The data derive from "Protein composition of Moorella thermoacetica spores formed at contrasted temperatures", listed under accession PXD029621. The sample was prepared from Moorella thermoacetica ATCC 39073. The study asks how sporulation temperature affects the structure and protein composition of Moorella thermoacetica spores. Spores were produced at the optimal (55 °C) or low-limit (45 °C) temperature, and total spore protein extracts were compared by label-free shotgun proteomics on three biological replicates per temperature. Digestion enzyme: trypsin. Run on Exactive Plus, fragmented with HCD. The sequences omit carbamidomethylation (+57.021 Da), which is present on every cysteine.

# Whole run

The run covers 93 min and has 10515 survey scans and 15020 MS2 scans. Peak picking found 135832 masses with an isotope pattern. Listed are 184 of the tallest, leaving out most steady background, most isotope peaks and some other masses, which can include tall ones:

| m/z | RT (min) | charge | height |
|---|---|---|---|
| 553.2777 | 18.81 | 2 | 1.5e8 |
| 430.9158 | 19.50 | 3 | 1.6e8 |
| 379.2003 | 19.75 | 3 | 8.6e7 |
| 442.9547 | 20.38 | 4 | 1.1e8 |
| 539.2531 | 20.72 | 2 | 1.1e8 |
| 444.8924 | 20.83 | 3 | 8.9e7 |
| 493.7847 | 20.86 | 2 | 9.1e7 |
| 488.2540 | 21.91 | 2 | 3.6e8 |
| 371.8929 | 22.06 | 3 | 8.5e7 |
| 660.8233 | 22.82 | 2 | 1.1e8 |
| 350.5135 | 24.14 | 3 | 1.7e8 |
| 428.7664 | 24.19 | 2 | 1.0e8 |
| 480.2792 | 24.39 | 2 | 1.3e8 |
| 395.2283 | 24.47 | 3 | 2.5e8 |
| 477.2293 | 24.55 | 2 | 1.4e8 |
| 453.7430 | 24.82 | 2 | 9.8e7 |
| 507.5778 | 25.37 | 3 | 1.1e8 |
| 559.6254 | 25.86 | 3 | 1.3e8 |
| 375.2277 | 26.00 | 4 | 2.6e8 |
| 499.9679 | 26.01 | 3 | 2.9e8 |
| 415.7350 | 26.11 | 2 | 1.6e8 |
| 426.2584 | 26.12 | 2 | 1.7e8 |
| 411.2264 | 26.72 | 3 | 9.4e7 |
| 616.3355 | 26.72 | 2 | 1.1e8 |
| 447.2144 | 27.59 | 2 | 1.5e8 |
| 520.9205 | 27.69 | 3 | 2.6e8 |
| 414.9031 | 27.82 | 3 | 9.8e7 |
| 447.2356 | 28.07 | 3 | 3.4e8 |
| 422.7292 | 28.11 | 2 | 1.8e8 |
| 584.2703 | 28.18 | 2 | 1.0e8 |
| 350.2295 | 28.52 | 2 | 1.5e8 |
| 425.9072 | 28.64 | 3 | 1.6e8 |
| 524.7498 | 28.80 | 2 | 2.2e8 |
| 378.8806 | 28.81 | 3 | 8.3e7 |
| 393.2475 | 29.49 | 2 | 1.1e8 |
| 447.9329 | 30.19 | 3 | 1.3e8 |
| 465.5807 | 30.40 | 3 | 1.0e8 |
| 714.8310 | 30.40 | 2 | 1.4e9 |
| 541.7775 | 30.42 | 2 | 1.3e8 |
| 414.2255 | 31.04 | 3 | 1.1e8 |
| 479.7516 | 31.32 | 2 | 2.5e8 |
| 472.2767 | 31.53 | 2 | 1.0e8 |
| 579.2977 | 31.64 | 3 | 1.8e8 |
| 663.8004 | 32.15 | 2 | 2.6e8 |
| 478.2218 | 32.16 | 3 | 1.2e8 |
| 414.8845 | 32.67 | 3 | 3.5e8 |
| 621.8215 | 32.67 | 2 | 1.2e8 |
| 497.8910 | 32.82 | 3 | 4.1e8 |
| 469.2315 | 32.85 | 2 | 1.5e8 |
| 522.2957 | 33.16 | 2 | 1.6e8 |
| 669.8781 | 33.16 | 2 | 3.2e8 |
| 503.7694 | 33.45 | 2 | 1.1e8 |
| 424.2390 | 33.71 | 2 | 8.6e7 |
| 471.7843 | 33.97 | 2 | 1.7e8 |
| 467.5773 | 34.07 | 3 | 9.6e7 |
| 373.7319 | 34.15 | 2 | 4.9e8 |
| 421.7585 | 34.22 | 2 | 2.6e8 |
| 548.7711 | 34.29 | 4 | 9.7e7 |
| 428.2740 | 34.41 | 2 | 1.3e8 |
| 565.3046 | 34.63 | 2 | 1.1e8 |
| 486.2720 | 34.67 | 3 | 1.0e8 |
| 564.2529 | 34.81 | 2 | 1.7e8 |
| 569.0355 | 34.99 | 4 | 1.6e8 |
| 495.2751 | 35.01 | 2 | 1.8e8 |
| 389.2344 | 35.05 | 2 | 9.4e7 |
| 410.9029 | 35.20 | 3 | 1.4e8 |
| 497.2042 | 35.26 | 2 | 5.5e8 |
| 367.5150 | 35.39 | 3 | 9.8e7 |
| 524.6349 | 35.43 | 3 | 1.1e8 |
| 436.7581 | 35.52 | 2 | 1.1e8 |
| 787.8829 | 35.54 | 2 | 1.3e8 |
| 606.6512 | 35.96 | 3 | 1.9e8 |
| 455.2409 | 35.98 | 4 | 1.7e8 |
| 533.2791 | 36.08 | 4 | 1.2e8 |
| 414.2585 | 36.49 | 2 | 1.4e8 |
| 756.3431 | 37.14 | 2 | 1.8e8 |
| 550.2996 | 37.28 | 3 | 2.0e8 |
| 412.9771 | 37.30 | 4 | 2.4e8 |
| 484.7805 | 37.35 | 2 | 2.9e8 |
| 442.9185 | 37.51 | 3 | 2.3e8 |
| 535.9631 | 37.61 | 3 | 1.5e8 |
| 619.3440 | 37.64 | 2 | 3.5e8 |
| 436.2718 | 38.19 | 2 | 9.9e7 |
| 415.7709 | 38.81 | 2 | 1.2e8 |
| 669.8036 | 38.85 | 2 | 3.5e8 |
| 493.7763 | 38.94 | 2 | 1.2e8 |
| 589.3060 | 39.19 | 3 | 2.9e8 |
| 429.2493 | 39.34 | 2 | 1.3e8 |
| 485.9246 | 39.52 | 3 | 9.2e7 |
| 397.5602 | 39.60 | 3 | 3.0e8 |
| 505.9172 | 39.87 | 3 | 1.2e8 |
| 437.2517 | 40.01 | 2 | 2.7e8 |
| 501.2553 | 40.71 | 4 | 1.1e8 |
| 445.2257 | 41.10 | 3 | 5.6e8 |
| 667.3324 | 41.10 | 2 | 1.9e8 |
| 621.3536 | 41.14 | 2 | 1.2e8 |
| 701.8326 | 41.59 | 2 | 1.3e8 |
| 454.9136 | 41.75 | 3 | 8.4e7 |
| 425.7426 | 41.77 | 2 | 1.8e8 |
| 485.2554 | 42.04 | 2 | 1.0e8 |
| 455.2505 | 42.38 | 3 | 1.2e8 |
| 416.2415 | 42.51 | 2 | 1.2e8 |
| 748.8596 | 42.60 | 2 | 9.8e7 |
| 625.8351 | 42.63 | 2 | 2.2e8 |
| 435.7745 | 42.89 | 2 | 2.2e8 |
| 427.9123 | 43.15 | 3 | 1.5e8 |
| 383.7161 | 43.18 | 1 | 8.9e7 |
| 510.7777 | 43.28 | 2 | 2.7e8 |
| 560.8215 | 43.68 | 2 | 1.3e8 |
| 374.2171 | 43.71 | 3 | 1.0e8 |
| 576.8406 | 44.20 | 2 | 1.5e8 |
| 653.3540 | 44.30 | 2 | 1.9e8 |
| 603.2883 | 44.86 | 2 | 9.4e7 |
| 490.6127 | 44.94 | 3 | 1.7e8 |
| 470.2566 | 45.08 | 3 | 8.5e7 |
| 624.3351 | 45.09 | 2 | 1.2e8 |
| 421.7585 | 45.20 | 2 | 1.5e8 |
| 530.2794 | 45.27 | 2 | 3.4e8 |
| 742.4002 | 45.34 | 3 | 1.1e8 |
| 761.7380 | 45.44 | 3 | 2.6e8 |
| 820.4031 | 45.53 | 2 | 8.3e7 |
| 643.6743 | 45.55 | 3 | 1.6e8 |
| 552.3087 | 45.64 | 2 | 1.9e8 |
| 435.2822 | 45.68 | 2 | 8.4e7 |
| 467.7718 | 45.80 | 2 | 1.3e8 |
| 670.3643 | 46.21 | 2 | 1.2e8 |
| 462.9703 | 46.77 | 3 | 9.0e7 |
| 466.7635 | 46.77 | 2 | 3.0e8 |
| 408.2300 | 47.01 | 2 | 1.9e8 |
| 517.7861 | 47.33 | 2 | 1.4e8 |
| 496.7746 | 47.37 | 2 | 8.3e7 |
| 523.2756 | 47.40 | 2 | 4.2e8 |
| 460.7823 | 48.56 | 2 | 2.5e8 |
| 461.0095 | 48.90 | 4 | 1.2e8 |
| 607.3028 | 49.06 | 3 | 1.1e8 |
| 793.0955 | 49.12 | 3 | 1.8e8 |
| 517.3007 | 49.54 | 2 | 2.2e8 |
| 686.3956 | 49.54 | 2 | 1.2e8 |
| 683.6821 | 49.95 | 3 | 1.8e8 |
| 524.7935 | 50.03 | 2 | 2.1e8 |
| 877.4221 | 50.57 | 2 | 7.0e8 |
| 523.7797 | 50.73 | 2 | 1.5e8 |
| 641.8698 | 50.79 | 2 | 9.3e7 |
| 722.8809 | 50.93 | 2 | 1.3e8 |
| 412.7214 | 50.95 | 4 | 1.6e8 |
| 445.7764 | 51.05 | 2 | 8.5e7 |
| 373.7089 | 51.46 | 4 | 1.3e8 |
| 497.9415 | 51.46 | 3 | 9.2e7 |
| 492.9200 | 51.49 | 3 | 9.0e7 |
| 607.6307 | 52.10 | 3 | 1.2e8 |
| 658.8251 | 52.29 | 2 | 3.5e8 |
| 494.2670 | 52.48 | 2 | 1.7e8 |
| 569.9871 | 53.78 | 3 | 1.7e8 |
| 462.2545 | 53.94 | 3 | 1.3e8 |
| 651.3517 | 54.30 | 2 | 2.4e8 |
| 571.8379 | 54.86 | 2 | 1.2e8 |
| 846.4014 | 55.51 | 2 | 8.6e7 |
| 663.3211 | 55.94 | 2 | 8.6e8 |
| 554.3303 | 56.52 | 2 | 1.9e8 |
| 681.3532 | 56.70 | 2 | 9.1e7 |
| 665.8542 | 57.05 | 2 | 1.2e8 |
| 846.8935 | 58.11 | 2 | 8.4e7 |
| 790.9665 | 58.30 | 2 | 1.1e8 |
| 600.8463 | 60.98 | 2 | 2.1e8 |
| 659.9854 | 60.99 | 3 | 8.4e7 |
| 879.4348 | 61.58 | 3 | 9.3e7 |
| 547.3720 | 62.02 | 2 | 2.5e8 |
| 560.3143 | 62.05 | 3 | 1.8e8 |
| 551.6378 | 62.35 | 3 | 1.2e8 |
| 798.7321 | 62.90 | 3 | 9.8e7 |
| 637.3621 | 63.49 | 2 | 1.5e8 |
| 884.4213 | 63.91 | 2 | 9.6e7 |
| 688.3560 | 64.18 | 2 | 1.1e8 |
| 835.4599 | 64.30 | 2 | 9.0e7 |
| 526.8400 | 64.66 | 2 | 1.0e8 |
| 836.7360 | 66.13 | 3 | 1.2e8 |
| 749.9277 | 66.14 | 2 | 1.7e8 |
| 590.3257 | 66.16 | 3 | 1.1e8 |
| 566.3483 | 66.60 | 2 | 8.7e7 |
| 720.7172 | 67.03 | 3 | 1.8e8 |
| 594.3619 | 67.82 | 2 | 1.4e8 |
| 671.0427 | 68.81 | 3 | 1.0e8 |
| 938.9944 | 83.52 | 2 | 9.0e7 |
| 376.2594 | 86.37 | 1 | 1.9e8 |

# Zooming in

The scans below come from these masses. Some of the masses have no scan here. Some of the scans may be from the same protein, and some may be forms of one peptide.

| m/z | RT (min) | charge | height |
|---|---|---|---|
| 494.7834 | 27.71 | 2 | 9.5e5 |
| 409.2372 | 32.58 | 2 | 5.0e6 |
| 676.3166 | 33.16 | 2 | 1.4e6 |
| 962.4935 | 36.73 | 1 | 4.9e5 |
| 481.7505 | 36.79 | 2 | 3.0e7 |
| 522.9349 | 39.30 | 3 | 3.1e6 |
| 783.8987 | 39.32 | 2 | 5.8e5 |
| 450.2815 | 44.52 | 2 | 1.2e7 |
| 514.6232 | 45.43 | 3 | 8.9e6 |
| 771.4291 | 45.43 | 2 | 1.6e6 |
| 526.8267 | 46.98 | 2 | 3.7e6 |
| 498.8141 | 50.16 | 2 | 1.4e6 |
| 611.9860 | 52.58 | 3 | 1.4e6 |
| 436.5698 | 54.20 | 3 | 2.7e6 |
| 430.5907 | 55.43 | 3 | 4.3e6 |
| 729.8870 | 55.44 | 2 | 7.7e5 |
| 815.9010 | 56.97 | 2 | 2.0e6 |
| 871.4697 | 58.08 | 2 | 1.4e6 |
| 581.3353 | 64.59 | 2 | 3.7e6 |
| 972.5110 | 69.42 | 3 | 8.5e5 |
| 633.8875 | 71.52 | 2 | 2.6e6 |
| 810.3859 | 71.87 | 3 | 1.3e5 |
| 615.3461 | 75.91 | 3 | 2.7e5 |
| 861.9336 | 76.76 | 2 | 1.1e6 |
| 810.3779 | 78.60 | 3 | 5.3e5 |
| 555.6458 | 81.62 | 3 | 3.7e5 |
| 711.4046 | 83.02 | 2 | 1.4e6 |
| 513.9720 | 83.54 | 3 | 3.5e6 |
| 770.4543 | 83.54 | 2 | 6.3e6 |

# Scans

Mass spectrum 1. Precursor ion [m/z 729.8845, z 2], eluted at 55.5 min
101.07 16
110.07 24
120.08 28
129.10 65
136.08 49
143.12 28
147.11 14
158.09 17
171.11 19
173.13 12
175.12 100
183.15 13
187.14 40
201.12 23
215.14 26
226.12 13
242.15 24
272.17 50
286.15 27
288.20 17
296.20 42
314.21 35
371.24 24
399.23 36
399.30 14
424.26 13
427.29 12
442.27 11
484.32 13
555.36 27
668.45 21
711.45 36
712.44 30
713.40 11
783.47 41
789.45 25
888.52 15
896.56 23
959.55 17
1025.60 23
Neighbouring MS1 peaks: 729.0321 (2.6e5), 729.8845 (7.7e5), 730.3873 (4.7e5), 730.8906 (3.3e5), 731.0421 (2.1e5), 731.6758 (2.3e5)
Interpretation: AGTGM(+15.99)EIDIALVPR (prob. 99%)
Source protein: Phosphoribosylformylglycinamidine synthase subunit PurL (purL, Q2RGU5)
Fragment annotation:
101.07 16 a2+
110.07 24 unassigned
120.08 28 unassigned
129.10 65 unassigned
136.08 49 unassigned
143.12 28 unassigned
147.11 14 unassigned
158.09 17 y1-NH3+
171.11 19 unassigned
173.13 12 unassigned
175.12 100 y1+
183.15 13 unassigned
187.14 40 unassigned
201.12 23 unassigned
215.14 26 unassigned
226.12 13 unassigned
242.15 24 unassigned
272.17 50 y2+
286.15 27 unassigned
288.20 17 unassigned
296.20 42 unassigned
314.21 35 unassigned
371.24 24 y3+
399.23 36 unassigned
399.30 14 unassigned
424.26 13 unassigned
427.29 12 unassigned
442.27 11 unassigned
484.32 13 y4+
555.36 27 y5+
668.45 21 y6+
711.45 36 unassigned
712.44 30 unassigned
713.40 11 unassigned
783.47 41 y7+
789.45 25 unassigned
888.52 15 unassigned
896.56 23 y8+
959.55 17 unassigned
1025.60 23 y9+

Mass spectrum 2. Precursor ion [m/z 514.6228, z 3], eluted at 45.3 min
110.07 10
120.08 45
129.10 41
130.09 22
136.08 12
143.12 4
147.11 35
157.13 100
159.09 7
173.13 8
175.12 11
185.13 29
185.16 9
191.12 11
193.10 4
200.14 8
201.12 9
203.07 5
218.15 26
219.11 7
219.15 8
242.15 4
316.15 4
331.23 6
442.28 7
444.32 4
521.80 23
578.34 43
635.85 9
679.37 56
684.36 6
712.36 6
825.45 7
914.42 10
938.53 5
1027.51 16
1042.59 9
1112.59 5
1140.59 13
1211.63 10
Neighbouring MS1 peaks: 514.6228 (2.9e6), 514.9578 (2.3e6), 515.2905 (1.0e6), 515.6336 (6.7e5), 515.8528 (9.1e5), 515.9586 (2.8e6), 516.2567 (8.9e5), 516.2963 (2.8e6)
Interpretation: ALSDLPSREELLAK (prob. 99%)
Source protein: Large ribosomal subunit protein uL10 (rplJ, Q2RFN7)
Fragment annotation:
110.07 10 unassigned
120.08 45 unassigned
129.10 41 y1-H2O+
130.09 22 y1-NH3+
136.08 12 unassigned
143.12 4 unassigned
147.11 35 y1+
157.13 100 a2+
159.09 7 unassigned
173.13 8 unassigned
175.12 11 unassigned
185.13 29 b2+
185.16 9 unassigned
191.12 11 unassigned
193.10 4 unassigned
200.14 8 y2-H2O+
201.12 9 y2-NH3+
203.07 5 int SD
218.15 26 y2+
219.11 7 unassigned
219.15 8 unassigned
242.15 4 unassigned
316.15 4 int LSD
331.23 6 y3+
442.28 7 unassigned
444.32 4 y4+
521.80 23 y9++
578.34 43 y10++
635.85 9 y11++
679.37 56 y12++
684.36 6 b7+
712.36 6 int PSREEL
825.45 7 unassigned
914.42 10 unassigned
938.53 5 unassigned
1027.51 16 unassigned
1042.59 9 y9+
1112.59 5 unassigned
1140.59 13 unassigned
1211.63 10 b11+

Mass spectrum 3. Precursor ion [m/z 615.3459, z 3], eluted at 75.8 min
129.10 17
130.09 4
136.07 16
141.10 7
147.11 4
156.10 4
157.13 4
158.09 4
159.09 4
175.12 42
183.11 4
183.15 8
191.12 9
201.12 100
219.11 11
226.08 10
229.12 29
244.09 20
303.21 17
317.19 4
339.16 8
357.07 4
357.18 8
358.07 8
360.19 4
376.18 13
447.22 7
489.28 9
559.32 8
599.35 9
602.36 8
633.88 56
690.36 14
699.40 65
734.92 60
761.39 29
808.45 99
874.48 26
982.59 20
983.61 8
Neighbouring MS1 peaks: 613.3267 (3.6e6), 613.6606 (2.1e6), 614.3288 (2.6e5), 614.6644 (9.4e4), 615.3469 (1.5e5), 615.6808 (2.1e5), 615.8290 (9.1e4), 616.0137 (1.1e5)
Interpretation: DIFAMGARPIAVLNSLR (prob. 99%)
Source protein: Phosphoribosylformylglycinamidine synthase subunit PurL (purL, Q2RGU5)
Fragment annotation:
129.10 17 unassigned
130.09 4 unassigned
136.07 16 unassigned
141.10 7 unassigned
147.11 4 unassigned
156.10 4 unassigned
157.13 4 unassigned
158.09 4 y1-NH3+
159.09 4 unassigned
175.12 42 y1+
183.11 4 unassigned
183.15 8 unassigned
191.12 9 int FA-CO
201.12 100 a2+
219.11 11 int FA
226.08 10 unassigned
229.12 29 b2+
244.09 20 unassigned
303.21 17 unassigned
317.19 4 unassigned
339.16 8 unassigned
357.07 4 unassigned
357.18 8 unassigned
358.07 8 unassigned
360.19 4 unassigned
376.18 13 b3+
447.22 7 b4+
489.28 9 y4+
559.32 8 unassigned
599.35 9 unassigned
602.36 8 y5+
633.88 56 y12++
690.36 14 unassigned
699.40 65 y13++
734.92 60 y14++
761.39 29 unassigned
808.45 99 y15++
874.48 26 unassigned
982.59 20 unassigned
983.61 8 unassigned
Probable second peptide in the scan: ENILAMLEAAR [z=2] - b2+ 244.09, y3+ 317.19, b3+ 357.18, y5+ 559.32, y6+ 690.36, y7+ 761.39, y8+ 874.48

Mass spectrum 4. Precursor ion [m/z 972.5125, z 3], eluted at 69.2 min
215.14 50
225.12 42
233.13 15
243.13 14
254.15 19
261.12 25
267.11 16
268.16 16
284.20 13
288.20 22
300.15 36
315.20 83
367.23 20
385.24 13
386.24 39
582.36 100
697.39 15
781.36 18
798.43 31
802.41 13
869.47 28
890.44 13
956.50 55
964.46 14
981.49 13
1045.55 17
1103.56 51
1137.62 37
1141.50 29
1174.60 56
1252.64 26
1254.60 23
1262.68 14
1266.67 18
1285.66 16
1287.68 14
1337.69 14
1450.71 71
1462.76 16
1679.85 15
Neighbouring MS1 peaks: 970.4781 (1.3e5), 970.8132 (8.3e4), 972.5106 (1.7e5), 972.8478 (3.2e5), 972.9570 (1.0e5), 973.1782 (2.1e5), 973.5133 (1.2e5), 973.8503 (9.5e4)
Interpretation: ELGLDGLEPHLQGPTAIAFSATDPVAPAK (prob. 90%)
Source protein: Large ribosomal subunit protein uL10 (rplJ, Q2RFN7)
Fragment annotation:
215.14 50 a2+
225.12 42 b2-H2O+
233.13 15 unassigned
243.13 14 b2+
254.15 19 unassigned
261.12 25 unassigned
267.11 16 unassigned
268.16 16 int PVA
284.20 13 int LGL
288.20 22 unassigned
300.15 36 b3+
315.20 83 y3+
367.23 20 unassigned
385.24 13 unassigned
386.24 39 y4+
582.36 100 y6+
697.39 15 y7+
781.36 18 unassigned
798.43 31 y8+
802.41 13 unassigned
869.47 28 y9+
890.44 13 unassigned
956.50 55 y10+
964.46 14 unassigned
981.49 13 unassigned
1045.55 17 unassigned
1103.56 51 y11+
1137.62 37 unassigned
1141.50 29 unassigned
1174.60 56 b11+
1252.64 26 unassigned
1254.60 23 unassigned
1262.68 14 unassigned
1266.67 18 unassigned
1285.66 16 unassigned
1287.68 14 y13+
1337.69 14 unassigned
1450.71 71 unassigned
1462.76 16 unassigned
1679.85 15 unassigned

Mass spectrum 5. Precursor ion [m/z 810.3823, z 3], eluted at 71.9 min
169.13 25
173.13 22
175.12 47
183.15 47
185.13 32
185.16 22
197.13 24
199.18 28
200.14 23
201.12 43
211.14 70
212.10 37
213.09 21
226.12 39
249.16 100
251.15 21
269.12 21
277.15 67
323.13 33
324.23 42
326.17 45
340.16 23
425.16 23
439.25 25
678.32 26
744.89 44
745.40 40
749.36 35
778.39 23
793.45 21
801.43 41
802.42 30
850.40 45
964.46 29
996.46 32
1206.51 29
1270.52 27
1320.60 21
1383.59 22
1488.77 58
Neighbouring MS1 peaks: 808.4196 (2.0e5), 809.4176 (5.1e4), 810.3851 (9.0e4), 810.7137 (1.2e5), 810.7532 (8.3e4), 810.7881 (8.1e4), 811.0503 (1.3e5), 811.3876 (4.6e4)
Interpretation: NPGAVDEIIHLGDFWDEAQM(+15.99)R (prob. 90%)
Source protein: ATPase (Moth_1296, Q2RIX9)
Fragment annotation:
169.13 25 unassigned
173.13 22 unassigned
175.12 47 y1+
183.15 47 unassigned
185.13 32 unassigned
185.16 22 unassigned
197.13 24 unassigned
199.18 28 unassigned
200.14 23 unassigned
201.12 43 unassigned
211.14 70 unassigned
212.10 37 b2+
213.09 21 unassigned
226.12 39 unassigned
249.16 100 unassigned
251.15 21 unassigned
269.12 21 b3+
277.15 67 unassigned
323.13 33 b4-NH3+
324.23 42 unassigned
326.17 45 unassigned
340.16 23 b4+
425.16 23 unassigned
439.25 25 unassigned
678.32 26 unassigned
744.89 44 unassigned
745.40 40 unassigned
749.36 35 unassigned
778.39 23 unassigned
793.45 21 unassigned
801.43 41 unassigned
802.42 30 unassigned
850.40 45 unassigned
964.46 29 unassigned
996.46 32 unassigned
1206.51 29 y10-CH4SO+
1270.52 27 y10+
1320.60 21 unassigned
1383.59 22 y11+
1488.77 58 unassigned

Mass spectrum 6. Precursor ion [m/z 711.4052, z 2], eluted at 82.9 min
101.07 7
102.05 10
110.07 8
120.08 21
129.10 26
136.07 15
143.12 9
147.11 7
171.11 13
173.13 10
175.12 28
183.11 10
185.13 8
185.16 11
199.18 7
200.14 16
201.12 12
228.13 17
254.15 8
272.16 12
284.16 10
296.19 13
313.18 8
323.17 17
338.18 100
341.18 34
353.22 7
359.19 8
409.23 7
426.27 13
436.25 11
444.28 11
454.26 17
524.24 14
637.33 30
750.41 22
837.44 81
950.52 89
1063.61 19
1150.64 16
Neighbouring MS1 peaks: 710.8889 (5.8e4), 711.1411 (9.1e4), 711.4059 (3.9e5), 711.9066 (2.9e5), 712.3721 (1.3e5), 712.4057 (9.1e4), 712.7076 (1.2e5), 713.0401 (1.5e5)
Interpretation: LGTSILSILADYR (prob. 99%)
Source protein: Large ribosomal subunit protein uL10 (rplJ, Q2RFN7)
Fragment annotation:
101.07 7 unassigned
102.05 10 unassigned
110.07 8 unassigned
120.08 21 unassigned
129.10 26 unassigned
136.07 15 Y immonium
143.12 9 a2+
147.11 7 unassigned
171.11 13 b2+
173.13 10 int SI-CO
175.12 28 y1+
183.11 10 int SI-H2O
185.13 8 int LA
185.16 11 unassigned
199.18 7 unassigned
200.14 16 unassigned
201.12 12 int SI
228.13 17 unassigned
254.15 8 b3-H2O+
272.16 12 b3+
284.16 10 unassigned
296.19 13 unassigned
313.18 8 unassigned
323.17 17 unassigned
338.18 100 y2+
341.18 34 b4-H2O+
353.22 7 unassigned
359.19 8 b4+
409.23 7 unassigned
426.27 13 unassigned
436.25 11 unassigned
444.28 11 unassigned
454.26 17 b5-H2O+
524.24 14 y4+
637.33 30 y5+
750.41 22 y6+
837.44 81 y7+
950.52 89 y8+
1063.61 19 y9+
1150.64 16 y10+

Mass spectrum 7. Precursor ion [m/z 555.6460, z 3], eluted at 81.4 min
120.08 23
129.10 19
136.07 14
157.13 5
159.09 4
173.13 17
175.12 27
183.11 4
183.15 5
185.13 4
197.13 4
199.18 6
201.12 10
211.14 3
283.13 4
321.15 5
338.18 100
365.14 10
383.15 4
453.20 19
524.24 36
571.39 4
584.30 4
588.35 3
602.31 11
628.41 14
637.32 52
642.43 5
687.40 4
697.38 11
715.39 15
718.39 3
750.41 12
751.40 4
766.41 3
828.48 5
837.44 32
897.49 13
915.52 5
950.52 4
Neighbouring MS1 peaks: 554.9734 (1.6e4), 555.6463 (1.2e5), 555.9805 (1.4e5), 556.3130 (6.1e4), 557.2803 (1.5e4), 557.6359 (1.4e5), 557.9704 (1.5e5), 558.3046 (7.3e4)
Against scan 6, this peptide measures about 243.12 Da heavier. Recurring here: scan 6's y1+, y2+, y4+, y5+, y6+, y7+ and y8+. Shifted by that mass: that scan's b4+ to 602.31 (b6+ here).
Interpretation: DKLGTSILSILADYR (prob. 98%)
Source protein: Large ribosomal subunit protein uL10 (rplJ, Q2RFN7)
Fragment annotation:
120.08 23 unassigned
129.10 19 unassigned
136.07 14 Y immonium
157.13 5 int LA-CO
159.09 4 unassigned
173.13 17 int SI-CO
175.12 27 y1+
183.11 4 int SI-H2O
183.15 5 unassigned
185.13 4 int LA
197.13 4 unassigned
199.18 6 unassigned
201.12 10 int SI
211.14 3 unassigned
283.13 4 unassigned
321.15 5 y2-NH3+
338.18 100 y2+
365.14 10 unassigned
383.15 4 unassigned
453.20 19 y3+
524.24 36 y4+
571.39 4 unassigned
584.30 4 b6-H2O+
588.35 3 unassigned
602.31 11 b6+
628.41 14 unassigned
637.32 52 y5+
642.43 5 unassigned
687.40 4 a7+
697.38 11 b7-H2O+
715.39 15 b7+
718.39 3 unassigned
750.41 12 y6+
751.40 4 unassigned
766.41 3 unassigned
828.48 5 b8+
837.44 32 y7+
897.49 13 b9-H2O+
915.52 5 unassigned
950.52 4 y8+

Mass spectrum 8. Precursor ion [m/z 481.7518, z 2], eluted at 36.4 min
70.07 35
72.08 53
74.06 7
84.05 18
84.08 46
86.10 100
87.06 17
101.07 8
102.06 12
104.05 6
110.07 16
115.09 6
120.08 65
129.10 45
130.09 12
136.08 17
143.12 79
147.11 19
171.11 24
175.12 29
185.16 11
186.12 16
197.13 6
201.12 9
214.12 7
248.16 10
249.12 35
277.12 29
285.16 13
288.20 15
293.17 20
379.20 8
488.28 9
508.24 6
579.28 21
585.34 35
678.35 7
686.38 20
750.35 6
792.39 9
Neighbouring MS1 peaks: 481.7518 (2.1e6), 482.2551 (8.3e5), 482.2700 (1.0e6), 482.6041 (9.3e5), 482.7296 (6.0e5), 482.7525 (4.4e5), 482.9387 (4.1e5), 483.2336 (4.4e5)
Interpretation: GLNVAEMTK (prob. 99%)
Source protein: Large ribosomal subunit protein uL10 (rplJ, Q2RFN7)
Fragment annotation:
70.07 35 unassigned
72.08 53 V immonium
74.06 7 T immonium
84.05 18 E-H2O immonium
84.08 46 K-NH3 immonium
86.10 100 L/I immonium
87.06 17 N immonium
101.07 8 unassigned
102.06 12 E immonium
104.05 6 M immonium
110.07 16 unassigned
115.09 6 unassigned
120.08 65 unassigned
129.10 45 y1-H2O+
130.09 12 y1-NH3+
136.08 17 unassigned
143.12 79 a2+
147.11 19 y1+
171.11 24 b2+
175.12 29 unassigned
185.16 11 unassigned
186.12 16 int NV-CO
197.13 6 unassigned
201.12 9 unassigned
214.12 7 int NV
248.16 10 y2+
249.12 35 unassigned
277.12 29 unassigned
285.16 13 b3+
288.20 15 unassigned
293.17 20 unassigned
379.20 8 y3+
488.28 9 unassigned
508.24 6 y4+
579.28 21 y5+
585.34 35 unassigned
678.35 7 y6+
686.38 20 unassigned
750.35 6 unassigned
792.39 9 y7+

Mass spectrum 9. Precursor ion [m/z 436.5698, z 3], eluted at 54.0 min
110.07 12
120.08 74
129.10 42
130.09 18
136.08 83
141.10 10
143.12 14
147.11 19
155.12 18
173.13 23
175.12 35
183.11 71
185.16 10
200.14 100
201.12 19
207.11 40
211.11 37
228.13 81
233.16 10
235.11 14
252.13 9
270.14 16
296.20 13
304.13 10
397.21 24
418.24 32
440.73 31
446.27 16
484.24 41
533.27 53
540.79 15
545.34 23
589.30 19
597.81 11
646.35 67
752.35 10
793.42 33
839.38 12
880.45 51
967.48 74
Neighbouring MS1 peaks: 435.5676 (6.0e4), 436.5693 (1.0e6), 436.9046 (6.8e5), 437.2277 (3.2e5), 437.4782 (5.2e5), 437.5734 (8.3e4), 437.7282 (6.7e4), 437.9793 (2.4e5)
Interpretation: LNLSSFIDRDK (prob. 99%)
Source protein: ATPase (Moth_1296, Q2RIX9)
Fragment annotation:
110.07 12 unassigned
120.08 74 F immonium
129.10 42 y1-H2O+
130.09 18 y1-NH3+
136.08 83 unassigned
141.10 10 unassigned
143.12 14 unassigned
147.11 19 y1+
155.12 18 unassigned
173.13 23 int LS-CO
175.12 35 unassigned
183.11 71 int LS-H2O
185.16 10 unassigned
200.14 100 a2+
201.12 19 int LS
207.11 40 int SF-CO
211.11 37 b2-NH3+
228.13 81 b2+
233.16 10 unassigned
235.11 14 int SF
252.13 9 unassigned
270.14 16 unassigned
296.20 13 unassigned
304.13 10 unassigned
397.21 24 y6++
418.24 32 y3+
440.73 31 y7++
446.27 16 unassigned
484.24 41 y8++
533.27 53 y4+
540.79 15 y9++
545.34 23 unassigned
589.30 19 y10-NH3++
597.81 11 y10++
646.35 67 y5+
752.35 10 unassigned
793.42 33 y6+
839.38 12 unassigned
880.45 51 y7+
967.48 74 y8+

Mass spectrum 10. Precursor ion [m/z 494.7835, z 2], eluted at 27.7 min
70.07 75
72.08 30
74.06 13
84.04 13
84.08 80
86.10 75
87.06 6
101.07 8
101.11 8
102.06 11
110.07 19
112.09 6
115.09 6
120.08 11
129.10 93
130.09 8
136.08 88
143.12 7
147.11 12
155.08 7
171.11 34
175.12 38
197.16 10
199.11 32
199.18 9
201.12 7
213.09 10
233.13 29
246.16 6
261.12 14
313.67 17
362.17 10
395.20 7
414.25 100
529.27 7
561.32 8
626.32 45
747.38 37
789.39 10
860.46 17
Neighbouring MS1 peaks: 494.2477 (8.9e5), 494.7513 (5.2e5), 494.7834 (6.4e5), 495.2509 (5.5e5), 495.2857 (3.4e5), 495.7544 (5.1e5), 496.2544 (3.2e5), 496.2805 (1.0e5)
Interpretation: KIGEAMLAR (prob. 99%)
Source protein: ATPase (Moth_1296, Q2RIX9)
Fragment annotation:
70.07 75 unassigned
72.08 30 unassigned
74.06 13 unassigned
84.04 13 E-H2O immonium
84.08 80 K-NH3 immonium
86.10 75 L/I immonium
87.06 6 unassigned
101.07 8 unassigned
101.11 8 a1+
102.06 11 E immonium
110.07 19 unassigned
112.09 6 R-NH3 immonium
115.09 6 unassigned
120.08 11 unassigned
129.10 93 unassigned
130.09 8 unassigned
136.08 88 unassigned
143.12 7 unassigned
147.11 12 unassigned
155.08 7 unassigned
171.11 34 unassigned
175.12 38 y1+
197.16 10 unassigned
199.11 32 unassigned
199.18 9 unassigned
201.12 7 unassigned
213.09 10 unassigned
233.13 29 unassigned
246.16 6 y2+
261.12 14 unassigned
313.67 17 unassigned
362.17 10 unassigned
395.20 7 unassigned
414.25 100 unassigned
529.27 7 unassigned
561.32 8 y5+
626.32 45 unassigned
747.38 37 y7+
789.39 10 unassigned
860.46 17 y8+
Probable second peptide in the scan: TPYPDPAAR [z=2] - b2+ 199.11, b3+ 362.17, y4+ 414.25, y5+ 529.27, y6+ 626.32, y7+ 789.39

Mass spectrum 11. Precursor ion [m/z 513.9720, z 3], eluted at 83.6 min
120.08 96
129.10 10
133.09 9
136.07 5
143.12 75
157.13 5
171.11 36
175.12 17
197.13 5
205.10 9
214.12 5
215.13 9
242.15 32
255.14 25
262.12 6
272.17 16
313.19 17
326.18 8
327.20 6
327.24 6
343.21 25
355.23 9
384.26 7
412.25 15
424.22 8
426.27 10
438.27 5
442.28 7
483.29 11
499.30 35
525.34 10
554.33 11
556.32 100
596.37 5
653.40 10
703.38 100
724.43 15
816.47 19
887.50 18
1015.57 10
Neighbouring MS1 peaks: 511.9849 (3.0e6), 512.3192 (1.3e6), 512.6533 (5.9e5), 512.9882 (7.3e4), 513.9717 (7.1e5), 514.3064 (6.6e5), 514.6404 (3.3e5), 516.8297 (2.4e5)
Interpretation: AVAGLLQAIFGGVAPR (prob. 99%)
Source protein: ATPase (Moth_1296, Q2RIX9)
Fragment annotation:
120.08 96 F immonium
129.10 10 unassigned
133.09 9 unassigned
136.07 5 unassigned
143.12 75 a2+
157.13 5 unassigned
171.11 36 b2+
175.12 17 y1+
197.13 5 unassigned
205.10 9 int FG
214.12 5 int GGV
215.13 9 unassigned
242.15 32 b3+
255.14 25 y2-NH3+
262.12 6 int FGG
272.17 16 y2+
313.19 17 int LQA
326.18 8 y3-NH3+
327.20 6 unassigned
327.24 6 unassigned
343.21 25 y3+
355.23 9 int LLQ
384.26 7 a5+
412.25 15 b5+
424.22 8 unassigned
426.27 10 int LLQA
438.27 5 unassigned
442.28 7 y4+
483.29 11 unassigned
499.30 35 y5+
525.34 10 b6+
554.33 11 unassigned
556.32 100 y6+
596.37 5 unassigned
653.40 10 b7+
703.38 100 y7+
724.43 15 b8+
816.47 19 y8+
887.50 18 y9+
1015.57 10 y10+

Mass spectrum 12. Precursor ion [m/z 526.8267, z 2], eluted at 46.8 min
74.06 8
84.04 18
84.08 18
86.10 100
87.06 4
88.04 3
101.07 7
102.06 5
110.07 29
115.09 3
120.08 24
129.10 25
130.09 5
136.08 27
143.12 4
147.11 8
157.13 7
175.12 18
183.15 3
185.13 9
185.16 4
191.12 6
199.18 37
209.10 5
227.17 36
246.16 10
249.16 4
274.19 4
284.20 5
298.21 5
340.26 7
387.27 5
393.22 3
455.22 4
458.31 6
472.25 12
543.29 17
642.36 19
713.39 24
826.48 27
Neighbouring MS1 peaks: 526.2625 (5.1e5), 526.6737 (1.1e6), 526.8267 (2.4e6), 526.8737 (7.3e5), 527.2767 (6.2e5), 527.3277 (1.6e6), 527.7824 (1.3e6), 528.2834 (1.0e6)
Interpretation: ILLAVAPEAR (prob. 99%)
Source protein: Phosphoribosylformylglycinamidine synthase subunit PurL (purL, Q2RGU5)
Fragment annotation:
74.06 8 unassigned
84.04 18 E-H2O immonium
84.08 18 unassigned
86.10 100 L/I immonium
87.06 4 unassigned
88.04 3 unassigned
101.07 7 unassigned
102.06 5 E immonium
110.07 29 unassigned
115.09 3 unassigned
120.08 24 unassigned
129.10 25 unassigned
130.09 5 unassigned
136.08 27 unassigned
143.12 4 unassigned
147.11 8 unassigned
157.13 7 int LA-CO
175.12 18 y1+
183.15 3 unassigned
185.13 9 int LA
185.16 4 unassigned
191.12 6 unassigned
199.18 37 a2+
209.10 5 unassigned
227.17 36 b2+
246.16 10 y2+
249.16 4 unassigned
274.19 4 unassigned
284.20 5 int LAV
298.21 5 int LLA
340.26 7 b3+
387.27 5 unassigned
393.22 3 unassigned
455.22 4 y4-NH3+
458.31 6 unassigned
472.25 12 y4+
543.29 17 y5+
642.36 19 y6+
713.39 24 y7+
826.48 27 y8+

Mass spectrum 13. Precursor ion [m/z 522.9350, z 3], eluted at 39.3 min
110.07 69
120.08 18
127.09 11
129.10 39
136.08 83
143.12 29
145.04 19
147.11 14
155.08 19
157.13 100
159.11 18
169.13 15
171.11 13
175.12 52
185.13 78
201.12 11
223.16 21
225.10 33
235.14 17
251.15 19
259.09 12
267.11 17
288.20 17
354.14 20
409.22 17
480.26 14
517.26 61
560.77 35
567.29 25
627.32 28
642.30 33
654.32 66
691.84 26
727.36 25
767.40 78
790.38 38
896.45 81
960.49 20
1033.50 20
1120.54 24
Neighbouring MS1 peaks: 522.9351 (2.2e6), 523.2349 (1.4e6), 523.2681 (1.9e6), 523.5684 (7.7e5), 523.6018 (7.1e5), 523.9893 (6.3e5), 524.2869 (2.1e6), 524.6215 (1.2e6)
Interpretation: LAVYSHELSSAAYR (prob. 99%)
Source protein: ATPase (Moth_1296, Q2RIX9)
Fragment annotation:
110.07 69 H immonium
120.08 18 unassigned
127.09 11 unassigned
129.10 39 unassigned
136.08 83 Y immonium
143.12 29 int AV-CO
145.04 19 unassigned
147.11 14 unassigned
155.08 19 unassigned
157.13 100 a2+
159.11 18 unassigned
169.13 15 unassigned
171.11 13 int AV
175.12 52 y1+
185.13 78 b2+
201.12 11 int LS
223.16 21 unassigned
225.10 33 int SH
235.14 17 unassigned
251.15 19 unassigned
259.09 12 unassigned
267.11 17 int HE
288.20 17 unassigned
354.14 20 int SHE
409.22 17 y3+
480.26 14 y4+
517.26 61 y9++
560.77 35 y10++
567.29 25 y5+
627.32 28 unassigned
642.30 33 y11++
654.32 66 y6+
691.84 26 y12++
727.36 25 y13++
767.40 78 y7+
790.38 38 unassigned
896.45 81 y8+
960.49 20 unassigned
1033.50 20 y9+
1120.54 24 y10+

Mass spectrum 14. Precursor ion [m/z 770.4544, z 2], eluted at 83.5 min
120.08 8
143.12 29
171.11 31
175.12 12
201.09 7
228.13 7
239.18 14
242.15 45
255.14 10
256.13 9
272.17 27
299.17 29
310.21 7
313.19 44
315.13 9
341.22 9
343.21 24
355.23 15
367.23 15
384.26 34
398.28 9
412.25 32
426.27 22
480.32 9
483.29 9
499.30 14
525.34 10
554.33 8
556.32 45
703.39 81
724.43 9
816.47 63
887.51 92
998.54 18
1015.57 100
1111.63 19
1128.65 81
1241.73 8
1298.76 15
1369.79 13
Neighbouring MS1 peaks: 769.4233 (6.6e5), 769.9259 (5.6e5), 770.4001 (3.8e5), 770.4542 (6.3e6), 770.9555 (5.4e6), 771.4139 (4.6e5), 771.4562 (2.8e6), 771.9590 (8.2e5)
Same neutral mass as scan 11, in a different charge state and at about the same time. The peaks in common include scan 11's y2+, y3+, y5+, y6+, y7+, y8+, y9+ and y10+.
Interpretation: AVAGLLQAIFGGVAPR (prob. 99%)
Source protein: ATPase (Moth_1296, Q2RIX9)
Fragment annotation:
120.08 8 F immonium
143.12 29 a2+
171.11 31 b2+
175.12 12 y1+
201.09 7 unassigned
228.13 7 int VAG
239.18 14 unassigned
242.15 45 b3+
255.14 10 y2-NH3+
256.13 9 unassigned
272.17 27 y2+
299.17 29 b4+
310.21 7 unassigned
313.19 44 int LQA
315.13 9 unassigned
341.22 9 int VAGL
343.21 24 y3+
355.23 15 int LLQ
367.23 15 unassigned
384.26 34 a5+
398.28 9 unassigned
412.25 32 b5+
426.27 22 int LLQA
480.32 9 unassigned
483.29 9 unassigned
499.30 14 y5+
525.34 10 b6+
554.33 8 unassigned
556.32 45 y6+
703.39 81 y7+
724.43 9 b8+
816.47 63 y8+
887.51 92 y9+
998.54 18 y10-NH3+
1015.57 100 y10+
1111.63 19 y11-NH3+
1128.65 81 y11+
1241.73 8 y12+
1298.76 15 y13+
1369.79 13 y14+

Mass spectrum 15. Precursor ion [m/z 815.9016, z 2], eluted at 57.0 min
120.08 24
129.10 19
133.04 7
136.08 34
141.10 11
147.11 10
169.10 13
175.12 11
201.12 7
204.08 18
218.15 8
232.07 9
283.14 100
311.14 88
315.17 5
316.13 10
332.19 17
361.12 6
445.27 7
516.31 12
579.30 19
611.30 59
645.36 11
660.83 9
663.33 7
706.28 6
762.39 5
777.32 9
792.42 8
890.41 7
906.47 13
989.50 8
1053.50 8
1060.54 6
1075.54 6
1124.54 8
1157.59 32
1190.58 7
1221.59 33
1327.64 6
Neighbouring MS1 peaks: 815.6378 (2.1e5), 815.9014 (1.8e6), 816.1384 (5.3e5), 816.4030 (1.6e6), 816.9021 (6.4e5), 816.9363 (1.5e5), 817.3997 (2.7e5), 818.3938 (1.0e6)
Interpretation: FYVPAM(+15.99)NFEAINAK (prob. 99%)
Source protein: ATPase (Moth_1296, Q2RIX9)
Fragment annotation:
120.08 24 F immonium
129.10 19 y1-H2O+
133.04 7 unassigned
136.08 34 Y immonium
141.10 11 int PA-CO
147.11 10 y1+
169.10 13 int PA
175.12 11 unassigned
201.12 7 y2-NH3+
204.08 18 unassigned
218.15 8 y2+
232.07 9 unassigned
283.14 100 a2+
311.14 88 b2+
315.17 5 y3-NH3+
316.13 10 int PAM(+15.99)
332.19 17 y3+
361.12 6 unassigned
445.27 7 y4+
516.31 12 y5+
579.30 19 y11-CH4SO++
611.30 59 y11++
645.36 11 y6+
660.83 9 y12++
663.33 7 unassigned
706.28 6 int PAM(+15.99)NFE
762.39 5 unassigned
777.32 9 unassigned
792.42 8 y7+
890.41 7 unassigned
906.47 13 y8+
989.50 8 y9-CH4SO+
1053.50 8 y9+
1060.54 6 y10-CH4SO+
1075.54 6 unassigned
1124.54 8 y10+
1157.59 32 y11-CH4SO+
1190.58 7 unassigned
1221.59 33 y11+
1327.64 6 unassigned

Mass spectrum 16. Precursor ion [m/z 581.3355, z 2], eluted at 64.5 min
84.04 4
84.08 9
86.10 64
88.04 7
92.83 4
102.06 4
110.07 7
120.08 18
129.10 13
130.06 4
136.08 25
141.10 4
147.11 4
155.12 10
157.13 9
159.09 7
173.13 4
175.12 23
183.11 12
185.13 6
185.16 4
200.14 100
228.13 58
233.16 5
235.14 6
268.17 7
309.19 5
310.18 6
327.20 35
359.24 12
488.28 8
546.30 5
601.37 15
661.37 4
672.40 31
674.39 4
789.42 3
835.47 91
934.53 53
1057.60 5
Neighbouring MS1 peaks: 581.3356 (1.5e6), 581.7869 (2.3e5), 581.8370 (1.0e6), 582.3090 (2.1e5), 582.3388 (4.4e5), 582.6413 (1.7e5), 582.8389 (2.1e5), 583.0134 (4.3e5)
Interpretation: NLVYALEAIR (prob. 99%)
Source protein: Large ribosomal subunit protein uL10 (rplJ, Q2RFN7)
Fragment annotation:
84.04 4 E-H2O immonium
84.08 9 unassigned
86.10 64 L/I immonium
88.04 7 unassigned
92.83 4 unassigned
102.06 4 E immonium
110.07 7 unassigned
120.08 18 unassigned
129.10 13 unassigned
130.06 4 unassigned
136.08 25 Y immonium
141.10 4 unassigned
147.11 4 unassigned
155.12 10 unassigned
157.13 9 int AL-CO
159.09 7 unassigned
173.13 4 unassigned
175.12 23 y1+
183.11 12 unassigned
185.13 6 int AL
185.16 4 unassigned
200.14 100 a2+
228.13 58 b2+
233.16 5 unassigned
235.14 6 unassigned
268.17 7 unassigned
309.19 5 b3-H2O+
310.18 6 b3-NH3+
327.20 35 b3+
359.24 12 y3+
488.28 8 y4+
546.30 5 unassigned
601.37 15 y5+
661.37 4 unassigned
672.40 31 y6+
674.39 4 b6+
789.42 3 unassigned
835.47 91 y7+
934.53 53 y8+
1057.60 5 unassigned

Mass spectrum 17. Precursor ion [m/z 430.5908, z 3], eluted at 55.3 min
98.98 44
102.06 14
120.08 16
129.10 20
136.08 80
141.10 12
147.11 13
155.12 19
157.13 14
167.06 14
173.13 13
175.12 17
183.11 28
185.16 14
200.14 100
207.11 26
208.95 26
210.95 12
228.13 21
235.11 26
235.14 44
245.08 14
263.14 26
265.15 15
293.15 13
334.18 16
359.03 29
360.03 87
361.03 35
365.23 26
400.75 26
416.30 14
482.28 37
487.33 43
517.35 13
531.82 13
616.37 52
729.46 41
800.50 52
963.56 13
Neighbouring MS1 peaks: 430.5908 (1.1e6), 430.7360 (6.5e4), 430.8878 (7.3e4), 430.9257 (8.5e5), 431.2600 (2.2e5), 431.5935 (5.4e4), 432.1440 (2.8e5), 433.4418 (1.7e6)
Compared with scan 16, the neutral mass is about 128.09 Da heavier. The peaks in common include scan 16's b2+. Shifted by that mass: that scan's y3+ to 487.33 (y4+ here), y4+ to 616.37 (y5+ here), y5+ to 729.46 (y6+ here), y6+ to 800.50 (y7+ here), y7+ to 963.56 (y8+ here).
Interpretation: NLVYALEAIRK (prob. 99%)
Source protein: Large ribosomal subunit protein uL10 (rplJ, Q2RFN7)
Fragment annotation:
98.98 44 unassigned
102.06 14 E immonium
120.08 16 unassigned
129.10 20 y1-H2O+
136.08 80 Y immonium
141.10 12 unassigned
147.11 13 y1+
155.12 19 unassigned
157.13 14 unassigned
167.06 14 unassigned
173.13 13 unassigned
175.12 17 unassigned
183.11 28 unassigned
185.16 14 unassigned
200.14 100 a2+
207.11 26 int YA-CO
208.95 26 unassigned
210.95 12 unassigned
228.13 21 b2+
235.11 26 int YA
235.14 44 int VY-CO
245.08 14 unassigned
263.14 26 int VY
265.15 15 unassigned
293.15 13 unassigned
334.18 16 int VYA
359.03 29 unassigned
360.03 87 unassigned
361.03 35 unassigned
365.23 26 y6++
400.75 26 y7++
416.30 14 y3+
482.28 37 y8++
487.33 43 y4+
517.35 13 unassigned
531.82 13 y9++
616.37 52 y5+
729.46 41 y6+
800.50 52 y7+
963.56 13 y8+

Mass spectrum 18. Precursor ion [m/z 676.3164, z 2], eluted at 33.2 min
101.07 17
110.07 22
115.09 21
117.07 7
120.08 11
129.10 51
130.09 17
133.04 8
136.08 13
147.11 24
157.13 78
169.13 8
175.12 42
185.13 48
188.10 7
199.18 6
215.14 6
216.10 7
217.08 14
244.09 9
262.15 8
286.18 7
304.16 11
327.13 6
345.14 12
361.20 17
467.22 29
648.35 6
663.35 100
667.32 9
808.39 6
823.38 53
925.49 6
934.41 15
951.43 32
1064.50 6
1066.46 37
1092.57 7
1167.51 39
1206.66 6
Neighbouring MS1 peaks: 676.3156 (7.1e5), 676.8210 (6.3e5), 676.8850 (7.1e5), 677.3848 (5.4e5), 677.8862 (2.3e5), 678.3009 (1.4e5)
Interpretation: ALTDQCPVYER (prob. 99%)
Source protein: Phosphoribosylformylglycinamidine synthase subunit PurL (purL, Q2RGU5)
Fragment annotation:
101.07 17 Q immonium
110.07 22 unassigned
115.09 21 unassigned
117.07 7 unassigned
120.08 11 unassigned
129.10 51 unassigned
130.09 17 unassigned
133.04 8 C(cam) immonium
136.08 13 Y immonium
147.11 24 unassigned
157.13 78 a2+
169.13 8 unassigned
175.12 42 y1+
185.13 48 b2+
188.10 7 unassigned
199.18 6 unassigned
215.14 6 int LT
216.10 7 int DQ-CO
217.08 14 int TD
244.09 9 int DQ
262.15 8 unassigned
286.18 7 b3+
304.16 11 y2+
327.13 6 int TDQ-H2O
345.14 12 int TDQ
361.20 17 unassigned
467.22 29 y3+
648.35 6 unassigned
663.35 100 y5+
667.32 9 unassigned
808.39 6 unassigned
823.38 53 y6+
925.49 6 unassigned
934.41 15 y7-NH3+
951.43 32 y7+
1064.50 6 unassigned
1066.46 37 y8+
1092.57 7 unassigned
1167.51 39 y9+
1206.66 6 unassigned

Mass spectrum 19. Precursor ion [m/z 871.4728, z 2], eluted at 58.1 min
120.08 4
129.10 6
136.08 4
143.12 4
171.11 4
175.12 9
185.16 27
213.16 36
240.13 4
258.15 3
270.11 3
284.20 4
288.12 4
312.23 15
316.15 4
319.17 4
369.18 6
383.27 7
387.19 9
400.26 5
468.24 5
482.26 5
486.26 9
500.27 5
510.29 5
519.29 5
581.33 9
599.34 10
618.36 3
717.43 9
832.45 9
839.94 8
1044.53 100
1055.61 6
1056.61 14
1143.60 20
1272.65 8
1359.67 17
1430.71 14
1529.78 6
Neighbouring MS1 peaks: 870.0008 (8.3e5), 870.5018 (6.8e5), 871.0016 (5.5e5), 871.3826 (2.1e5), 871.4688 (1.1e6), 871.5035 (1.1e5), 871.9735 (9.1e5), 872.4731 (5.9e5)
Interpretation: VIVASEVPDDVVSLGSR (prob. 99%)
Source protein: Transcription elongation factor GreA (greA, Q2RM50)
Fragment annotation:
120.08 4 unassigned
129.10 6 unassigned
136.08 4 unassigned
143.12 4 int VA-CO
171.11 4 int VA
175.12 9 y1+
185.16 27 a2+
213.16 36 b2+
240.13 4 int VAS-H2O
258.15 3 int VAS
270.11 3 int ASE-H2O
284.20 4 int IVA
288.12 4 int ASE
312.23 15 b3+
316.15 4 int SEV
319.17 4 y3+
369.18 6 unassigned
383.27 7 b4+
387.19 9 int VASE
400.26 5 unassigned
468.24 5 unassigned
482.26 5 unassigned
486.26 9 unassigned
500.27 5 unassigned
510.29 5 unassigned
519.29 5 y5+
581.33 9 b6-H2O+
599.34 10 b6+
618.36 3 y6+
717.43 9 y7+
832.45 9 y8+
839.94 8 unassigned
1044.53 100 y10+
1055.61 6 unassigned
1056.61 14 unassigned
1143.60 20 y11+
1272.65 8 y12+
1359.67 17 y13+
1430.71 14 y14+
1529.78 6 y15+

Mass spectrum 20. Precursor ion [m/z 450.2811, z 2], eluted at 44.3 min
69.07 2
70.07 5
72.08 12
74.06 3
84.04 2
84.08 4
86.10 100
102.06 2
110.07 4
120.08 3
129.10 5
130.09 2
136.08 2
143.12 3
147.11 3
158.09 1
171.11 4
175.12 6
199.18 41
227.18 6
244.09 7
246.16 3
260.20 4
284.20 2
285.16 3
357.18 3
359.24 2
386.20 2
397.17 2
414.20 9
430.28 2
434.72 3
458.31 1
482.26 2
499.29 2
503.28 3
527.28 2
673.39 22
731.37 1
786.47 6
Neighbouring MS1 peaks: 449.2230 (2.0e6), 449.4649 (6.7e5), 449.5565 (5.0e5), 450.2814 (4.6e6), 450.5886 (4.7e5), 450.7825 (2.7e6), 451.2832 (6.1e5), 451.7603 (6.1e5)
Interpretation: IIGINEIK (prob. 99%)
Source protein: Large ribosomal subunit protein uL10 (rplJ, Q2RFN7)
Fragment annotation:
69.07 2 unassigned
70.07 5 unassigned
72.08 12 unassigned
74.06 3 unassigned
84.04 2 E-H2O immonium
84.08 4 K-NH3 immonium
86.10 100 L/I immonium
102.06 2 E immonium
110.07 4 unassigned
120.08 3 unassigned
129.10 5 y1-H2O+
130.09 2 y1-NH3+
136.08 2 unassigned
143.12 3 int IG-CO
147.11 3 y1+
158.09 1 unassigned
171.11 4 int IG
175.12 6 unassigned
199.18 41 a2+
227.18 6 b2+
244.09 7 int NE
246.16 3 unassigned
260.20 4 y2+
284.20 2 b3+
285.16 3 int GIN
357.18 3 int INE
359.24 2 unassigned
386.20 2 unassigned
397.17 2 unassigned
414.20 9 int GINE
430.28 2 unassigned
434.72 3 unassigned
458.31 1 unassigned
482.26 2 unassigned
499.29 2 unassigned
503.28 3 y4+
527.28 2 unassigned
673.39 22 y6+
731.37 1 unassigned
786.47 6 y7+

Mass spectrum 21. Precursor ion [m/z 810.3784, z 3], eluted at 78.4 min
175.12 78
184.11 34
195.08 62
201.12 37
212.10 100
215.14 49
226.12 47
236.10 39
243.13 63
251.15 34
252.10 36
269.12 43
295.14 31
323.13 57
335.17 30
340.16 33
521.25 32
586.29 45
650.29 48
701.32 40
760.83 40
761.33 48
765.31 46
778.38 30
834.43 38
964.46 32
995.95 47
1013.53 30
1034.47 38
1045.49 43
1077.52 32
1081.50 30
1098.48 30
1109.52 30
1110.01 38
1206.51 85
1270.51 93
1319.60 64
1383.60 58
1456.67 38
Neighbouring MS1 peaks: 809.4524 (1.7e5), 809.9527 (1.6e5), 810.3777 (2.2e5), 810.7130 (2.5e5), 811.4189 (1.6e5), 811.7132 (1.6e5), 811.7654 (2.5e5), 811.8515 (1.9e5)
The same precursor as scan 5, but 7 min later. The peaks in common include that scan's b2+, b3+, b4+, y1+, y10+ and y11+.
Interpretation: NPGAVDEIIHLGDFWDEAQM(+15.99)R (prob. 99%)
Source protein: ATPase (Moth_1296, Q2RIX9)
Fragment annotation:
175.12 78 y1+
184.11 34 a2+
195.08 62 b2-NH3+
201.12 37 unassigned
212.10 100 b2+
215.14 49 int EI-CO
226.12 47 int PGA
236.10 39 unassigned
243.13 63 int EI
251.15 34 int IH
252.10 36 b3-NH3+
269.12 43 b3+
295.14 31 unassigned
323.13 57 b4-NH3+
335.17 30 unassigned
340.16 33 b4+
521.25 32 y4+
586.29 45 y5-CH4SO+
650.29 48 y5+
701.32 40 y6-CH4SO+
760.83 40 y12++
761.33 48 y12++ M+1
765.31 46 y6+
778.38 30 b8-H2O+
834.43 38 unassigned
964.46 32 unassigned
995.95 47 y16++
1013.53 30 unassigned
1034.47 38 y8-CH4SO+
1045.49 43 y17++
1077.52 32 y19-CH4SO++
1081.50 30 unassigned
1098.48 30 y8+
1109.52 30 y19++
1110.01 38 unassigned
1206.51 85 y10-CH4SO+
1270.51 93 y10+
1319.60 64 y11-CH4SO+
1383.60 58 y11+
1456.67 38 unassigned

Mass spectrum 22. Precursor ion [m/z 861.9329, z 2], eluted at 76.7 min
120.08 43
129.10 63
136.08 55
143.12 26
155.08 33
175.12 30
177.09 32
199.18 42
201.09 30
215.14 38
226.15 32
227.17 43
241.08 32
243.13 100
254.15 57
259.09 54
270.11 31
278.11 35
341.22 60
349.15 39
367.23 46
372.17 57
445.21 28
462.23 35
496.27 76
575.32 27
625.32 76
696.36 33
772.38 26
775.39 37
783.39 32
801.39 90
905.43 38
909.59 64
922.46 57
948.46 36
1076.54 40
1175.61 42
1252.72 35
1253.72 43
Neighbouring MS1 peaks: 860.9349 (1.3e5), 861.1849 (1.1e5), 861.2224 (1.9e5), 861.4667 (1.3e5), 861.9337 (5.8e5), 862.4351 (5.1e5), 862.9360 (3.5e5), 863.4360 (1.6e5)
Interpretation: ILNYAAEFPGVLEEAS (prob. 99%)
Source protein: ATPase (Moth_1296, Q2RIX9)
Fragment annotation:
120.08 43 F immonium
129.10 63 unassigned
136.08 55 Y immonium
143.12 26 unassigned
155.08 33 unassigned
175.12 30 unassigned
177.09 32 y2+
199.18 42 a2+
201.09 30 unassigned
215.14 38 unassigned
226.15 32 unassigned
227.17 43 b2+
241.08 32 unassigned
243.13 100 unassigned
254.15 57 int PGV
259.09 54 unassigned
270.11 31 unassigned
278.11 35 unassigned
341.22 60 b3+
349.15 39 int NYA
367.23 46 int PGVL
372.17 57 int LEE
445.21 28 int AEFP
462.23 35 int LNYA
496.27 76 int PGVLE
575.32 27 b5+
625.32 76 int PGVLEE
696.36 33 unassigned
772.38 26 unassigned
775.39 37 b7+
783.39 32 y8-H2O+
801.39 90 y8+
905.43 38 b8-NH3+
909.59 64 unassigned
922.46 57 b8+
948.46 36 y9+
1076.54 40 b10+
1175.61 42 b11+
1252.72 35 unassigned
1253.72 43 unassigned

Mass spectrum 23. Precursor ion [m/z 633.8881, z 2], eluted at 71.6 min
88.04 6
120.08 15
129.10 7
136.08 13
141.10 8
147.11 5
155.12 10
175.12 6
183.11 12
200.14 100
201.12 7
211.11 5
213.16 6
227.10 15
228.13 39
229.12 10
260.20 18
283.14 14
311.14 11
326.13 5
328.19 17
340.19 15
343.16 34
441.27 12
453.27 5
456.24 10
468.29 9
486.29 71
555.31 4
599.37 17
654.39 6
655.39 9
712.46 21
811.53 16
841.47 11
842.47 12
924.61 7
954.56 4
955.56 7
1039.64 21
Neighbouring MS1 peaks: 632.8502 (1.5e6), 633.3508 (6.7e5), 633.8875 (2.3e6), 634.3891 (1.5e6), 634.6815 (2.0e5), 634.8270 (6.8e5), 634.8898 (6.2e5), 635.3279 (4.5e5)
Interpretation: NIDLVILPEIK (prob. 99%)
Source protein: ATPase (Moth_1296, Q2RIX9)
Fragment annotation:
88.04 6 D immonium
120.08 15 unassigned
129.10 7 y1-H2O+
136.08 13 unassigned
141.10 8 unassigned
147.11 5 y1+
155.12 10 unassigned
175.12 6 unassigned
183.11 12 unassigned
200.14 100 a2+
201.12 7 int ID-CO
211.11 5 b2-NH3+
213.16 6 int LV
227.10 15 int PE
228.13 39 b2+
229.12 10 int ID
260.20 18 y2+
283.14 14 unassigned
311.14 11 unassigned
326.13 5 b3-NH3+
328.19 17 int DLV
340.19 15 int LPE
343.16 34 b3+
441.27 12 int IDLV
453.27 5 int ILPE
456.24 10 b4+
468.29 9 unassigned
486.29 71 y4+
555.31 4 b5+
599.37 17 y5+
654.39 6 unassigned
655.39 9 unassigned
712.46 21 y6+
811.53 16 y7+
841.47 11 unassigned
842.47 12 unassigned
924.61 7 y8+
954.56 4 unassigned
955.56 7 unassigned
1039.64 21 y9+

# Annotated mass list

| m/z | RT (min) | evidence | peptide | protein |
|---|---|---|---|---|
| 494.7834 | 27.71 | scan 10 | KIGEAMLAR | ATPase (Q2RIX9) |
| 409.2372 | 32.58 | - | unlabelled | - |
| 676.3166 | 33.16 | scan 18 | ALTDQCPVYER | purL |
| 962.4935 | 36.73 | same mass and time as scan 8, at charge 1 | GLNVAEMTK | rplJ |
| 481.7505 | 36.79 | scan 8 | GLNVAEMTK | rplJ |
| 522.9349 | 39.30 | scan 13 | LAVYSHELSSAAYR | ATPase (Q2RIX9) |
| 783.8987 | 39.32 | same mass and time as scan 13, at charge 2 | LAVYSHELSSAAYR | ATPase (Q2RIX9) |
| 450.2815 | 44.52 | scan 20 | IIGINEIK | rplJ |
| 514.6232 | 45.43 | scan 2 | ALSDLPSREELLAK | rplJ |
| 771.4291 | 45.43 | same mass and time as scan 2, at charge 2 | ALSDLPSREELLAK | rplJ |
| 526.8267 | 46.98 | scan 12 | ILLAVAPEAR | purL |
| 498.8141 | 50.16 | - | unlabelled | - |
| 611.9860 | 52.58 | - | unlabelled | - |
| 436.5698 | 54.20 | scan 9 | LNLSSFIDRDK | ATPase (Q2RIX9) |
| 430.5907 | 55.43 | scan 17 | NLVYALEAIRK | rplJ |
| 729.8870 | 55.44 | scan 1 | AGTGM(+15.99)EIDIALVPR | purL |
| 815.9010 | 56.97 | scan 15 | FYVPAM(+15.99)NFEAINAK | ATPase (Q2RIX9) |
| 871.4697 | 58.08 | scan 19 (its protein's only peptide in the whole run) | VIVASEVPDDVVSLGSR | greA (rests on one peptide) |
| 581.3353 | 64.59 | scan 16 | NLVYALEAIR | rplJ |
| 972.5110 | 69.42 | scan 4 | ELGLDGLEPHLQGPTAIAFSATDPVAPAK | rplJ |
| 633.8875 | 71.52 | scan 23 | NIDLVILPEIK | ATPase (Q2RIX9) |
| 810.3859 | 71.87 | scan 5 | NPGAVDEIIHLGDFWDEAQM(+15.99)R | ATPase (Q2RIX9) |
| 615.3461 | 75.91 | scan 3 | DIFAMGARPIAVLNSLR | purL |
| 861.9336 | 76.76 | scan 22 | ILNYAAEFPGVLEEAS | ATPase (Q2RIX9) |
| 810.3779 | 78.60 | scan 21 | NPGAVDEIIHLGDFWDEAQM(+15.99)R | ATPase (Q2RIX9) |
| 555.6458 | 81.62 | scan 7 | DKLGTSILSILADYR | rplJ |
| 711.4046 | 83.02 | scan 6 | LGTSILSILADYR | rplJ |
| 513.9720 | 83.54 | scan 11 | AVAGLLQAIFGGVAPR | ATPase (Q2RIX9) |
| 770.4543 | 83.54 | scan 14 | AVAGLLQAIFGGVAPR | ATPase (Q2RIX9) |

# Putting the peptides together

- Scans 1, 3, 12 and 18: 4 peptides of Phosphoribosylformylglycinamidine synthase subunit PurL (purL, Q2RGU5). These scans cover residues 110-126, 278-291, 361-371 and 668-677 of its 733 residues.
- Scans 2, 4, 6, 7, 8, 16, 17 and 20: 8 peptides of Large ribosomal subunit protein uL10 (rplJ, Q2RFN7). These scans cover residues 17-40, 66-94, 117-138 and 160-170 of its 176 residues.
- Scans 5, 9, 10, 11, 13, 14, 15, 21, 22 and 23: 8 peptides of ATPase (Moth_1296, Q2RIX9). These scans cover residues 51-59, 100-120, 170-185, 260-270, 295-319, 344-357 and 365-380 of its 380 residues.